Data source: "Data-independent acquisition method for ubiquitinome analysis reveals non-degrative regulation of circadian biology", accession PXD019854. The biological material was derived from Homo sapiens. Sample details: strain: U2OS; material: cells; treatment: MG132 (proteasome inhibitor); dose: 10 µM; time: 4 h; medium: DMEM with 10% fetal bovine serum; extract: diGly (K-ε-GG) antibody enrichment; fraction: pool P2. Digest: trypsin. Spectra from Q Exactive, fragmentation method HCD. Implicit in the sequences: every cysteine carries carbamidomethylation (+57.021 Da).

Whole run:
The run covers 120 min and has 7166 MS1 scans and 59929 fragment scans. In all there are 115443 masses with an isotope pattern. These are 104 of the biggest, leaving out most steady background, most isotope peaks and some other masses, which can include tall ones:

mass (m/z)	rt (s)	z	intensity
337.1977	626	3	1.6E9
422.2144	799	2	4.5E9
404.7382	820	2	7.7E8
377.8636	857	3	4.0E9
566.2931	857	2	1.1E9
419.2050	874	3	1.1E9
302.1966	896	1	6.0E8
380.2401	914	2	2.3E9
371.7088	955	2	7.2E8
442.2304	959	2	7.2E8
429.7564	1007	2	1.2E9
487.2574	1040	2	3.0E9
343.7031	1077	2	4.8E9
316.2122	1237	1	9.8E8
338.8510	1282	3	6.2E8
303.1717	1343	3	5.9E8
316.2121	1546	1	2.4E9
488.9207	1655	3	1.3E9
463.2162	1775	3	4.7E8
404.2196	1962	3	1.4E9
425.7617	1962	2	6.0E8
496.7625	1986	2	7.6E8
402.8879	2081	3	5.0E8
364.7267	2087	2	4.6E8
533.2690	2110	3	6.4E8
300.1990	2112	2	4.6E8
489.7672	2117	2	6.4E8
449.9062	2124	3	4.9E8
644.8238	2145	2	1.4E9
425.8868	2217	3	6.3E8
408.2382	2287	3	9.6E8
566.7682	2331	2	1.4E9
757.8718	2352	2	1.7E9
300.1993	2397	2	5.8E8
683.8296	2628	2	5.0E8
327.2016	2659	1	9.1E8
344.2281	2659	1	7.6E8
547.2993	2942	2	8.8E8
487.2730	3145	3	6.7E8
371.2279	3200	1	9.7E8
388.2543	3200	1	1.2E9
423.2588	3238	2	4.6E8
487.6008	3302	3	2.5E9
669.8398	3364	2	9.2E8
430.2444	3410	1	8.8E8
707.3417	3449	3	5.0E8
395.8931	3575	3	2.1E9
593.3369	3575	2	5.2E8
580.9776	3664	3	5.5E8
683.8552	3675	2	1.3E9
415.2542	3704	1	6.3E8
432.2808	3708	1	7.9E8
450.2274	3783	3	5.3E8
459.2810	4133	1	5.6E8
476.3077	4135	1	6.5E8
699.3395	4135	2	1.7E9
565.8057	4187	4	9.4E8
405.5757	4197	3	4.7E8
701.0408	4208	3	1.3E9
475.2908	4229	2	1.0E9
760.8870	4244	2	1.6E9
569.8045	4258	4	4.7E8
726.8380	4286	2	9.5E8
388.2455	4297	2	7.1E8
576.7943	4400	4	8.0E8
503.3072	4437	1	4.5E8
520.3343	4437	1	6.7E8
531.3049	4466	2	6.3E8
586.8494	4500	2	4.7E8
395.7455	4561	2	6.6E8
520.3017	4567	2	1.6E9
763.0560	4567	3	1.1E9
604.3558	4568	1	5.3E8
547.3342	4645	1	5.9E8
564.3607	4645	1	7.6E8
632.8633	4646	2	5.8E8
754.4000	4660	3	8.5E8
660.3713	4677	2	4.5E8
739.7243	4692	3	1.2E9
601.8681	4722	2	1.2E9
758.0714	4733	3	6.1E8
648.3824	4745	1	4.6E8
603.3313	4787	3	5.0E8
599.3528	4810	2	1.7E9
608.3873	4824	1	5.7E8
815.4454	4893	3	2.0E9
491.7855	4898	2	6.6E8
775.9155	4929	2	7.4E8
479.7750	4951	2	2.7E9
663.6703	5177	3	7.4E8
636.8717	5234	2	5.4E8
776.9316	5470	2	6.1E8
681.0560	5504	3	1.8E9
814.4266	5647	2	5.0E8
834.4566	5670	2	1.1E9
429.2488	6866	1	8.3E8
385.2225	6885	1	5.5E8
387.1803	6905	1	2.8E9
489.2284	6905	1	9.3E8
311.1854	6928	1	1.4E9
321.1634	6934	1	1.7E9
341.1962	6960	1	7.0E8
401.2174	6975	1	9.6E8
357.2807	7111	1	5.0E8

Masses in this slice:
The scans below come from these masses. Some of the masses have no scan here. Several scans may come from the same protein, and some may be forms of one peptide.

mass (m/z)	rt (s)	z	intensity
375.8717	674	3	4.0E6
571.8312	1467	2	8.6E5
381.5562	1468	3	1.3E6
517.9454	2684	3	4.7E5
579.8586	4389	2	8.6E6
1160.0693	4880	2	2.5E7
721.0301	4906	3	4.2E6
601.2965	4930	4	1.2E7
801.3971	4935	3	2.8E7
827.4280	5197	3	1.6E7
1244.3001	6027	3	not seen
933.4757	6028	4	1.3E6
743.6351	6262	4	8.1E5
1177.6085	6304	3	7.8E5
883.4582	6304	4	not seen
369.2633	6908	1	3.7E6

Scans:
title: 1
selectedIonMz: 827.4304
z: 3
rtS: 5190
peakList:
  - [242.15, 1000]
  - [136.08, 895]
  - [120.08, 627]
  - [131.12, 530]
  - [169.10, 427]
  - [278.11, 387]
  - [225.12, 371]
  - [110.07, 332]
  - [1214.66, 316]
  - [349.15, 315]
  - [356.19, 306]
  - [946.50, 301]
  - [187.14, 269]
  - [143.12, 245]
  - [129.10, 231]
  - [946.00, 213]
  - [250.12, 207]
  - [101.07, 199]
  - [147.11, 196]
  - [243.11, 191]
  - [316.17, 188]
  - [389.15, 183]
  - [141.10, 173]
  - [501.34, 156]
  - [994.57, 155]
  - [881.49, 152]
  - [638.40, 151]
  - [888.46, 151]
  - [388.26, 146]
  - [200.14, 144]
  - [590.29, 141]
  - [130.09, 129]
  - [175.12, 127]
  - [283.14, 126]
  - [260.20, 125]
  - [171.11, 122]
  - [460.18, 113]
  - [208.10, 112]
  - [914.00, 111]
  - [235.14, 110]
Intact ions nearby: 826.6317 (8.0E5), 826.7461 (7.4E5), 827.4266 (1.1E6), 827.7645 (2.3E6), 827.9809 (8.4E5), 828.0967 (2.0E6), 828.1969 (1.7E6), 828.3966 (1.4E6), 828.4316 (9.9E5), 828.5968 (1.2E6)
Assignments:
101.07  immonium Q
110.07  immonium H
120.08  immonium F
129.10  y1-H2O
130.09  y1-NH3
136.08  immonium Y
141.10  internal-AP-CO
143.12  internal-LG-CO
147.11  y1
169.10  internal-AP
171.11  internal-LG
225.12  b2-NH3
242.15  b2
243.11  internal-QN
250.12  internal-NY-CO
260.20  y2
278.11  internal-NY
316.17  internal-PAF
349.15  internal-NYA
356.19  b3
388.26  y3
501.34  y4
590.29  b5
638.40  y5
881.49  y7
888.46  y15-H2O++
914.00  y16-CH4SO++
946.00  y16++
946.50  y16++ isotope
994.57  y8
1214.66  y10
Best hit: IQNYAPAFTM(+15.99)LGYLNEHLQLK
Certainty: very strong, 99%
Next best: none

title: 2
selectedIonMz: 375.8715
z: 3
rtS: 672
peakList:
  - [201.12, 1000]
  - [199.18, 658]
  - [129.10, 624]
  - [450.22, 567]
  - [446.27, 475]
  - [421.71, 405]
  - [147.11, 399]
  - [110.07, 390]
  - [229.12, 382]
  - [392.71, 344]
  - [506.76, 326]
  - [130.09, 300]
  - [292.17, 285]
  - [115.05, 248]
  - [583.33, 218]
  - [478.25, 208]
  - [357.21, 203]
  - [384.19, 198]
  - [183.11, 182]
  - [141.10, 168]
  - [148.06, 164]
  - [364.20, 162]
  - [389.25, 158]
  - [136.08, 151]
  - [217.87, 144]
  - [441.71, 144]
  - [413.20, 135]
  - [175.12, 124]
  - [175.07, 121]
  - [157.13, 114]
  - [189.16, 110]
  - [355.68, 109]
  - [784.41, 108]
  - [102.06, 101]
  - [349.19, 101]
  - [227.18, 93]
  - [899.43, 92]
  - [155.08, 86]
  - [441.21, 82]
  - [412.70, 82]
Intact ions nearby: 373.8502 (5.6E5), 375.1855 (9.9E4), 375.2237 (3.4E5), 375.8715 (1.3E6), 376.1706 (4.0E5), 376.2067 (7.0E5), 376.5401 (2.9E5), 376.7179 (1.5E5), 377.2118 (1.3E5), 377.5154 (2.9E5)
Assignments:
110.07  immonium H
129.10  y1-H2O
130.09  y1-NH3
147.11  y1
199.18  a2
201.12  internal-LD-CO
227.18  b2
229.12  internal-LD
292.17  y4++
349.19  y5++
384.19  y6-NH3++
389.25  y2
392.71  y6++
441.21  y7-H2O++
441.71  y7-NH3++
446.27  y3
450.22  y7++
506.76  y8++
583.33  y4
784.41  y6
899.43  y7
Best hit: ILDSNHGK(+114.04)K
Certainty: very strong, 99%
Next best: none

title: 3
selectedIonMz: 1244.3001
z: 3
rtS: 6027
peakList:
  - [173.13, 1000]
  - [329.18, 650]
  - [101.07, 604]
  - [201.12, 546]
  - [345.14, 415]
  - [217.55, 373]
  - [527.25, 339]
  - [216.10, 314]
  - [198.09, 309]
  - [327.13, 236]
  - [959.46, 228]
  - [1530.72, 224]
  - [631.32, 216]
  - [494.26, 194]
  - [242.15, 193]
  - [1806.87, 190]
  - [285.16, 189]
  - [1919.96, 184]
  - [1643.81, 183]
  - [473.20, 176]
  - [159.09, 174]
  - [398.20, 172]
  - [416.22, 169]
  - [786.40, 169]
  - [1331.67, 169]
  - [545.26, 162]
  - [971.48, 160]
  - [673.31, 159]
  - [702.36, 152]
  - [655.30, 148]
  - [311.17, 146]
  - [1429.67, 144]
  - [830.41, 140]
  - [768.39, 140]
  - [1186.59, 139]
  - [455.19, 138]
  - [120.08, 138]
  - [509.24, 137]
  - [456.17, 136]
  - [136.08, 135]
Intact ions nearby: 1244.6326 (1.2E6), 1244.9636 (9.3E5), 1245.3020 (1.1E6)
Assignments:
101.07  immonium Q
120.08  immonium F
136.08  immonium Y
159.09  immonium W
173.13  a2
198.09  internal-QS-H2O
201.12  b2
216.10  internal-QS
242.15  internal-IQ
285.16  internal-NAV
311.17  b3-H2O
327.13  internal-QSE-H2O
329.18  b3
345.14  internal-QSE
398.20  b4-H2O
416.22  b4
473.20  internal-QSEQ
494.26  y4
527.25  b5-H2O
545.26  b5
631.32  y5
655.30  b6-H2O
673.31  b6
702.36  y6
768.39  b7-H2O
786.40  b7
830.41  y7
959.46  y8
971.48  b9
1186.59  y10
1429.67  y12
1530.72  y13
1643.81  y14
1806.87  y15
1919.96  y16
Best hit: SIQSEQINAVAWTNLGVLYLTNENIEQAHEAFK
Certainty: very strong, 99%
Next best: none

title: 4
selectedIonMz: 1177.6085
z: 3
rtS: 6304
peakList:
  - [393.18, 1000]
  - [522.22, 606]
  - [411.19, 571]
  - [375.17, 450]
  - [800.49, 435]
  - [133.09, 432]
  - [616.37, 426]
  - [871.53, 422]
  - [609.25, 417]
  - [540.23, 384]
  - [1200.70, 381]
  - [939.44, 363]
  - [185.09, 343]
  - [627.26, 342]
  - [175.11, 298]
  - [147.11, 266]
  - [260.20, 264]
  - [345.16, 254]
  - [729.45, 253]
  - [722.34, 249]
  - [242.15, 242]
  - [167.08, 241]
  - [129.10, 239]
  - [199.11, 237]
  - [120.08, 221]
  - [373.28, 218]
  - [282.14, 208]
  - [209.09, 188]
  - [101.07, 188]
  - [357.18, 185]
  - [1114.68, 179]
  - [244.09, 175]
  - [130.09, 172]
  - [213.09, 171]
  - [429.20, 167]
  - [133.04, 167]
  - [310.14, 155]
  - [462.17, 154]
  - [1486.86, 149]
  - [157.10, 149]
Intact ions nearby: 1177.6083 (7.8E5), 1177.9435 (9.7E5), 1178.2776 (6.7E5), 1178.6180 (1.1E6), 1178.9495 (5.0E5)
Assignments:
101.07  immonium Q
129.10  y1-H2O
130.09  y1-NH3
133.04  immonium C(cam)
147.11  y1
199.11  a2
209.09  b2-H2O
242.15  internal-LQ
244.09  internal-QD
260.20  y2
310.14  b3-H2O
345.16  internal-ALC
357.18  internal-LNE
373.28  y3
411.19  b4-H2O
429.20  b4
462.17  internal-AM(+15.99)QD
540.23  b5-H2O
616.37  y5
627.26  b6-H2O
729.45  y6
800.49  y7
871.53  y8
939.44  b9-H2O
1200.70  y10
Best hit: EPTTESLQALCALGLAM(+15.99)QDATLSK(+114.04)AALNELLK
Certainty: strong, 90%
Next best: none

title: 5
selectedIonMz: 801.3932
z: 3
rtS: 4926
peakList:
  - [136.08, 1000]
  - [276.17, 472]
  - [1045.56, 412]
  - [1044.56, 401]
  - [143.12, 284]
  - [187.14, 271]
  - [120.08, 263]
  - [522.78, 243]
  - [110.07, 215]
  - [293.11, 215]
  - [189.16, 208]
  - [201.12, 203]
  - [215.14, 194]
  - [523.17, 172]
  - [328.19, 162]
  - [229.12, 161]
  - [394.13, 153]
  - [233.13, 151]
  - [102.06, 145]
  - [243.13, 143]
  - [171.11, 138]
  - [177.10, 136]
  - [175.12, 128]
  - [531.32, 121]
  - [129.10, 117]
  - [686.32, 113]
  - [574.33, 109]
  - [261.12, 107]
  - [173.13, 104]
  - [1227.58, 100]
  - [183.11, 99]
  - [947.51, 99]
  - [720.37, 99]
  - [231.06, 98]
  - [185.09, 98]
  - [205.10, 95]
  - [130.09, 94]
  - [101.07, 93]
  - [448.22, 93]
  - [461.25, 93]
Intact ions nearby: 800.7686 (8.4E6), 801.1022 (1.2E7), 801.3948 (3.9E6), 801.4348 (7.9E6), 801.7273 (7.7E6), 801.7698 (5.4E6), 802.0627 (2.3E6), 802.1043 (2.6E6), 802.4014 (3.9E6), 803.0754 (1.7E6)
Assignments:
102.06  immonium E
110.07  immonium H
136.08  immonium Y
175.12  y1
231.06  b2
276.17  y2
328.19  internal-IDV
394.13  b3
448.22  y4
523.17  b4
686.32  y6
720.37  y12++
1227.58  y10
Best hit: DDYELIDVLVNNAK(+114.04)THGDTR
Certainty: strong, 90%
Next best: none

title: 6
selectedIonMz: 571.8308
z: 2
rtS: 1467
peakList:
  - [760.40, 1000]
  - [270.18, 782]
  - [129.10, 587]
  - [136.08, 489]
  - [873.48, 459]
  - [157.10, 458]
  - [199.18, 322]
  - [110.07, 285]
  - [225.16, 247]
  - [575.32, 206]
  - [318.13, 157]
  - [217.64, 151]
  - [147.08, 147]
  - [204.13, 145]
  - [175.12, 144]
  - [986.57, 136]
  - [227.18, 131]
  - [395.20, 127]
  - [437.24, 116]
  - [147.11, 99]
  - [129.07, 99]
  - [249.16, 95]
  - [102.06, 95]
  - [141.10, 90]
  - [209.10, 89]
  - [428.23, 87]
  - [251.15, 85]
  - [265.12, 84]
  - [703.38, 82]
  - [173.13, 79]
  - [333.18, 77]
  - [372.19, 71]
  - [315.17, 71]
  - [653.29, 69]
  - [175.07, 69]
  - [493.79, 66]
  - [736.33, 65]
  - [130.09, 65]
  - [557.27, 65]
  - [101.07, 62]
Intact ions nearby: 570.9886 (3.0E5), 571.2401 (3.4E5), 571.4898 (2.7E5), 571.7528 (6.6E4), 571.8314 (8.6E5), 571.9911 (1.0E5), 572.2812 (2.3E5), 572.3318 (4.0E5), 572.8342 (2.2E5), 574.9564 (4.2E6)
Assignments:
101.07  immonium Q
102.06  immonium E
129.10  a2
130.09  y1-NH3
147.11  y1
157.10  b2
199.18  internal-LL-CO
204.13  y2
227.18  internal-LL
270.18  b3
315.17  y3-H2O
333.18  y3
372.19  y6-NH3++
428.23  internal-GQK(+114.04)
437.24  y7++
493.79  y8++
557.27  internal-GQK(+114.04)E
575.32  y4
703.38  y5
760.40  y6
873.48  y7
986.57  y8
Best hit: GVLLGQK(+114.04)EGK
Certainty: very strong, 99%
Next best: none

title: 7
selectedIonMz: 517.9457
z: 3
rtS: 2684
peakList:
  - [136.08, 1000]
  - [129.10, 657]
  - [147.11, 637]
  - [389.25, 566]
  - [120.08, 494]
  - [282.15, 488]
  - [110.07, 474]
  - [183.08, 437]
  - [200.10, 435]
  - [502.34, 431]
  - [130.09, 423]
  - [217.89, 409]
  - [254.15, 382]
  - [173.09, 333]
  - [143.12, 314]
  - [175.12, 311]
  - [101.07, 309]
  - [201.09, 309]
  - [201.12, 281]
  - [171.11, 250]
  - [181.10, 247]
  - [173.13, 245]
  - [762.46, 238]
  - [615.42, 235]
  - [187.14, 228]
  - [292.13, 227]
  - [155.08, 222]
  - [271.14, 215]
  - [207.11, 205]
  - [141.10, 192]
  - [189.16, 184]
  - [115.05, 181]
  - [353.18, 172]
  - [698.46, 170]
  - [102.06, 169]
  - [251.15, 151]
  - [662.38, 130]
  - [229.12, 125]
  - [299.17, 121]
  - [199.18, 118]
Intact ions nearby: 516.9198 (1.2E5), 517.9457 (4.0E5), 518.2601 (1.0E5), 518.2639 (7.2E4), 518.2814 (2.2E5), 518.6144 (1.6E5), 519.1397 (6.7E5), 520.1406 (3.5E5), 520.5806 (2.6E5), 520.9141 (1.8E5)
Assignments:
101.07  immonium Q
102.06  a1
129.10  y1-H2O
130.09  y1-NH3
136.08  immonium Y
143.12  internal-AV-CO
147.11  y1
171.11  internal-AV
173.09  a2
183.08  b2-H2O
200.10  internal-AQ
201.09  b2
282.15  b3-H2O
292.13  internal-QY
299.17  internal-VAQ
353.18  b4-H2O
389.25  y2
502.34  y3
615.42  y4
698.46  y5-CH4SO
762.46  y5
Best hit: EAVAQYQM(+15.99)IIK(+114.04)K
Certainty: very strong, 99%
Next best: none

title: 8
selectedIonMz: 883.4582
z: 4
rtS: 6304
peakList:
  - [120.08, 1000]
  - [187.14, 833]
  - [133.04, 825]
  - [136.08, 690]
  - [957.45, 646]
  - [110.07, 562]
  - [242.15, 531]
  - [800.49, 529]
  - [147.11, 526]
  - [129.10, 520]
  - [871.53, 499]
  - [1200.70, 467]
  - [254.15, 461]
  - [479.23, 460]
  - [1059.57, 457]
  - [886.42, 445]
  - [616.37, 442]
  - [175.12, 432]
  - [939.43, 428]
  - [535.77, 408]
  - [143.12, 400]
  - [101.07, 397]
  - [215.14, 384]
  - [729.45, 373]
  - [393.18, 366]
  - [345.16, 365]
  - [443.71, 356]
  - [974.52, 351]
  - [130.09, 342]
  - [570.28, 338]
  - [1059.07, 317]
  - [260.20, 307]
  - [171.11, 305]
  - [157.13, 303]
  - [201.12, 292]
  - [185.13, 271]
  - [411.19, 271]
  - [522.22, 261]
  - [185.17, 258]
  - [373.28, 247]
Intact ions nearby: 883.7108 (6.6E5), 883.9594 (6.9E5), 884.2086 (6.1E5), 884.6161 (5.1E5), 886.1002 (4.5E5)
Same neutral mass as scan 4, at another charge and at about the same time. Shared peaks include that scan's y1, y2, y3, y5, y6, y7, y8 and y10.
Assignments:
101.07  immonium Q
129.10  y1-H2O
130.09  y1-NH3
133.04  immonium C(cam)
147.11  y1
187.14  y3++
242.15  internal-ALG
260.20  y2
345.16  internal-ALC
373.28  y3
411.19  b4-H2O
616.37  y5
729.45  y6
800.49  y7
871.53  y8
886.42  b8
957.45  b9
1059.07  y19++
1059.57  y19++ isotope
1200.70  y10
Best hit: EPTTESLQALCALGLAM(+15.99)QDATLSK(+114.04)AALNELLK
Certainty: strong, 90%
Next best: none

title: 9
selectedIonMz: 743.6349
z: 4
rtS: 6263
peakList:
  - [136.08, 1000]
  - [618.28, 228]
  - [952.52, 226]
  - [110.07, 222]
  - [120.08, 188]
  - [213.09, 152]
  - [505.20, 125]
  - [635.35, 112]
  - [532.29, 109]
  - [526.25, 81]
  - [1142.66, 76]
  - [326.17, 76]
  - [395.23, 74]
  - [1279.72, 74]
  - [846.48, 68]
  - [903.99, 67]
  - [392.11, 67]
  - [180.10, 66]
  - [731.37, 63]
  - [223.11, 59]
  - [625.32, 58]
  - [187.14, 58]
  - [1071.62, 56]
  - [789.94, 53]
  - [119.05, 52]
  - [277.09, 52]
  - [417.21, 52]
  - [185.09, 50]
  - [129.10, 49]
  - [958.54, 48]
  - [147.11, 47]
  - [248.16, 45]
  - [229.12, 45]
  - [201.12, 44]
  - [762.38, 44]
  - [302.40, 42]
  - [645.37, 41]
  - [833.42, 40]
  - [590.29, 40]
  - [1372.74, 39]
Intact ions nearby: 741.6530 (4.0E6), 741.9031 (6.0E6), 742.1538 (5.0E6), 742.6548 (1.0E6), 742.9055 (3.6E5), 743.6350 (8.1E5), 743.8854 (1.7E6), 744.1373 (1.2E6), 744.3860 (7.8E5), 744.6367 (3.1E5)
Assignments:
110.07  immonium H
120.08  immonium F
129.10  y1-H2O
136.08  immonium Y
147.11  y1
185.09  internal-PD-CO
201.12  internal-LS
213.09  internal-PD
229.12  internal-DL
248.16  y2
277.09  internal-M(+15.99)E
326.17  b3-CH4SO
392.11  internal-M(+15.99)ED
395.23  y3
505.20  b4
526.25  internal-PDLAE
532.29  y4
590.29  a5
618.28  b5
625.32  internal-PDLAEV
635.35  y17+++
645.37  y5
731.37  b6
789.94  y14++
846.48  y15++
903.99  y16++
952.52  y17++
958.54  y8
1071.62  y9
1142.66  y10
1279.72  y11
Best hit: IM(+15.99)EDLLSSYPDLAEVHALEALIHFTK
Certainty: very strong, 99%
Next best: none

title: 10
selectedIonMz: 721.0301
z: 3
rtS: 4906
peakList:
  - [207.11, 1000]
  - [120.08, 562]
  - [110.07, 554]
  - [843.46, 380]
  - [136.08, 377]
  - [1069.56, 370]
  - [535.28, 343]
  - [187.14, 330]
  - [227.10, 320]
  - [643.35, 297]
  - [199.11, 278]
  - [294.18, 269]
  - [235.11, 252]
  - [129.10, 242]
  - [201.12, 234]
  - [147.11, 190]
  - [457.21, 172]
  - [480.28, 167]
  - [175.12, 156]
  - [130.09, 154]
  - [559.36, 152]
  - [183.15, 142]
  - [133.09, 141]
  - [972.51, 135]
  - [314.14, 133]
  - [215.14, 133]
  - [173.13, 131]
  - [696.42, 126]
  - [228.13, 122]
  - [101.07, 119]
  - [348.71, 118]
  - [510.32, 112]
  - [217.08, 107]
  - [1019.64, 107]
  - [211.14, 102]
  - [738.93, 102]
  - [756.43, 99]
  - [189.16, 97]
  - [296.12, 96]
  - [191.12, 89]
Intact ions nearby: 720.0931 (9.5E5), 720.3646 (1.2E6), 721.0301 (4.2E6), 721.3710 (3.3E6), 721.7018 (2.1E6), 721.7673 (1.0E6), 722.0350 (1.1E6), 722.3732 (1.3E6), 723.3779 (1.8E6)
Assignments:
120.08  immonium F
129.10  y1-H2O
130.09  y1-NH3
136.08  immonium Y
147.11  y1
173.13  internal-SI-CO
199.11  internal-PE-CO
201.12  internal-SI
207.11  a2
217.08  internal-SE
227.10  internal-PE
228.13  internal-LN
235.11  b2
294.18  y2
296.12  internal-PES-H2O
314.14  internal-PES
480.28  y4
535.28  y9++
643.35  y5
756.43  y6
843.46  y7
972.51  y8
1069.56  y9
Best hit: SFTK(+114.04)ASELNPESIYSVFK
Certainty: very strong, 99%
Next best: none

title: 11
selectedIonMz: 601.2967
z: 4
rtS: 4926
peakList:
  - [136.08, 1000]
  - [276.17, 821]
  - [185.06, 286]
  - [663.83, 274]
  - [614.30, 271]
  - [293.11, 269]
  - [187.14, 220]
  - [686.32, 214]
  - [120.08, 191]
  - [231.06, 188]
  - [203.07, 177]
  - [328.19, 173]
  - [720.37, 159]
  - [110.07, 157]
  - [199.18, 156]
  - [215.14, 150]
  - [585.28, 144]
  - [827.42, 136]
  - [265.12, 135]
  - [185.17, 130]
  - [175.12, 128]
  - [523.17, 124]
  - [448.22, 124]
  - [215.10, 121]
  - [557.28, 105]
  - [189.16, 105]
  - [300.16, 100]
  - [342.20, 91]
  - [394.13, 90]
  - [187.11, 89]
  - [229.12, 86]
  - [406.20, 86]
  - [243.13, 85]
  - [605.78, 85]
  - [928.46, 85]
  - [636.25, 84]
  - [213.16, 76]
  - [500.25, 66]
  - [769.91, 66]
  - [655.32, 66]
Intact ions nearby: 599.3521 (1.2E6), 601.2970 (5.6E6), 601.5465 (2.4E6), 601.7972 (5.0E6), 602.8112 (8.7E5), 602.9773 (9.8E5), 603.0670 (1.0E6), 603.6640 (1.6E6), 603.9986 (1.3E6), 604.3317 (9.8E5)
Same neutral mass as scan 5, at another charge and at about the same time. Shared peaks include scan 5's b2, b3, b4, y1, y2, y4, y6 and y12++.
Assignments:
110.07  immonium H
136.08  immonium Y
175.12  y1
185.17  internal-VL-CO
187.11  internal-DV-CO
203.07  a2
213.16  internal-VL
215.10  internal-DV
215.14  internal-EL-CO
229.12  internal-ID
231.06  b2
243.13  internal-EL
265.12  internal-YE-CO
276.17  y2
293.11  internal-YE
328.19  internal-IDV
342.20  internal-LID
394.13  b3
406.20  internal-YEL
448.22  y4
500.25  y8++
523.17  b4
557.28  y9++
585.28  y5
605.78  y10-NH3++
614.30  y10++
636.25  b5
655.32  y11-NH3++
663.83  y11++
686.32  y6
720.37  y12++
769.91  y13++
827.42  y14++
928.46  y7
Best hit: DDYELIDVLVNNAK(+114.04)THGDTR
Certainty: very strong, 99%
Next best: none

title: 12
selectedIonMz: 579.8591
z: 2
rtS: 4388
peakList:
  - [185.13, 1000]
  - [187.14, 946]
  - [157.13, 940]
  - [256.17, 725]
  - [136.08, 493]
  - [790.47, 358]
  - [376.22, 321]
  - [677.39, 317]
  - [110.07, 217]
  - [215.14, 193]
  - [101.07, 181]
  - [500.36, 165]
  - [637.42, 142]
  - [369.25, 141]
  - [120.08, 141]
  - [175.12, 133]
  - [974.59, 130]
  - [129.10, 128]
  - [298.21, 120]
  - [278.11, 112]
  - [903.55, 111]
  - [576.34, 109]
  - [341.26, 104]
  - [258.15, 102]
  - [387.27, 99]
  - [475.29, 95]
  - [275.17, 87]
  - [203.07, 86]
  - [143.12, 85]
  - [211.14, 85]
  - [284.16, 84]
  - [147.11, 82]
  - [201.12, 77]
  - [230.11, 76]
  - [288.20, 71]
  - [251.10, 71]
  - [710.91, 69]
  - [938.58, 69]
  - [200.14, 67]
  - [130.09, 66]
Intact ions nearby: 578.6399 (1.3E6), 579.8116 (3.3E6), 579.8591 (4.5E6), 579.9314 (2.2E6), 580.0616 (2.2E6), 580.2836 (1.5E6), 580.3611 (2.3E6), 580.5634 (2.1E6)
Assignments:
101.07  immonium Q
129.10  y1-H2O
130.09  y1-NH3
147.11  y1
157.13  a2
185.13  b2
187.14  internal-LT-CO
201.12  internal-TV
215.14  internal-LT
230.11  internal-TQ
256.17  b3
258.15  y2-NH3
275.17  y2
298.21  internal-LAI
341.26  a4
369.25  b4
376.22  y3
475.29  y4
576.34  y5
677.39  y6
790.47  y7
903.55  y8
974.59  y9
Best hit: ALAILTTVTQK
Certainty: very strong, 99%
Next best: none

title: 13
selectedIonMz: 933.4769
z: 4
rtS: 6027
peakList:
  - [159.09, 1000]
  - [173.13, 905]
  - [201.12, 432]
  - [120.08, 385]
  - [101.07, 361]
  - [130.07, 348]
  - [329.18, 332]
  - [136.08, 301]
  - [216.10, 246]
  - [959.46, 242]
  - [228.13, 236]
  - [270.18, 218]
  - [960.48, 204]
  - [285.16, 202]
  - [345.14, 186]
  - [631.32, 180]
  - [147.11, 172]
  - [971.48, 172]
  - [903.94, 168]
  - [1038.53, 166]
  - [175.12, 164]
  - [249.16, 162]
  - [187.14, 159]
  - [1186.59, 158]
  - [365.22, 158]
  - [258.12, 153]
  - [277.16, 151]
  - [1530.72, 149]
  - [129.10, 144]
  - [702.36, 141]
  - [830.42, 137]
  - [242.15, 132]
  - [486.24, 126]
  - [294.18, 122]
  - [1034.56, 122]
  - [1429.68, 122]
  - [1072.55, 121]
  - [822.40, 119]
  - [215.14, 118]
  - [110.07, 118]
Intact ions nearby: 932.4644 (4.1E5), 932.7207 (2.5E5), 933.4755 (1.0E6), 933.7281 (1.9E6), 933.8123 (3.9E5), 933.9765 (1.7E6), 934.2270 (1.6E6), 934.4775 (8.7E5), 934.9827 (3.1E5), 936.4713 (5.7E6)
Same neutral mass as scan 3, at another charge and at about the same time. Recurring here: that scan's b9, y5, y6, y7, y8, y10, y12 and y13.
Assignments:
101.07  immonium Q
110.07  immonium H
120.08  immonium F
129.10  y1-H2O
136.08  immonium Y
147.11  y1
159.09  immonium W
173.13  a2
187.14  internal-LT-CO
201.12  b2
215.14  internal-LT
216.10  internal-QS
228.13  internal-IN
242.15  internal-IQ
258.12  internal-AW
270.18  internal-LGV
277.16  y2-NH3
285.16  internal-NAV
294.18  y2
329.18  b3
345.14  internal-QSE
365.22  y3
631.32  y5
702.36  y6
822.40  y14++
830.42  y7
903.94  y15++
959.46  y8
960.48  y16++
971.48  b9
1038.53  y18++
1072.55  y9
1186.59  y10
1429.68  y12
1530.72  y13
Best hit: SIQSEQINAVAWTNLGVLYLTNENIEQAHEAFK
Certainty: very strong, 99%
Next best: none

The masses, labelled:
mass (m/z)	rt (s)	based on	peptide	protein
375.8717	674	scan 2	ILDSNHGK(+114.04)K	SKIC3
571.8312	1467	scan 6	GVLLGQK(+114.04)EGK	SKIC3
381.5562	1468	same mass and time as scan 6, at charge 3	GVLLGQK(+114.04)EGK	SKIC3
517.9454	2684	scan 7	EAVAQYQM(+15.99)IIK(+114.04)K	SKIC3
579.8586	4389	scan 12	ALAILTTVTQK	SKIC3
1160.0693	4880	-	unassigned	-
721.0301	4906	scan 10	SFTK(+114.04)ASELNPESIYSVFK	SKIC3
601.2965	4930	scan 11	DDYELIDVLVNNAK(+114.04)THGDTR	SKIC3
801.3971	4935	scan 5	DDYELIDVLVNNAK(+114.04)THGDTR	SKIC3
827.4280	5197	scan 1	IQNYAPAFTM(+15.99)LGYLNEHLQLK	SKIC3
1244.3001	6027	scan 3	SIQSEQINAVAWTNLGVLYLTNENIEQAHEAFK	SKIC3
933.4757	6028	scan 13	SIQSEQINAVAWTNLGVLYLTNENIEQAHEAFK	SKIC3
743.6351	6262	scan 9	IM(+15.99)EDLLSSYPDLAEVHALEALIHFTK	SKIC3
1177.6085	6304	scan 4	EPTTESLQALCALGLAM(+15.99)QDATLSK(+114.04)AALNELLK	SKIC3
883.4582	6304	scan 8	EPTTESLQALCALGLAM(+15.99)QDATLSK(+114.04)AALNELLK	SKIC3
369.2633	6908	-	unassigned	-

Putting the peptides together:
- Scans 1, 2, 3, 4, 5, 6, 7, 8, 9, 10, 11, 12 and 13: 10 peptides of Superkiller complex protein 3 (SKIC3, Q6PGP7). These scans cover residues 408-433, 547-557, 620-637, 650-661, 741-750, 853-885, 976-996, 1119-1150, 1223-1231 and 1534-1553 of its 1564 residues.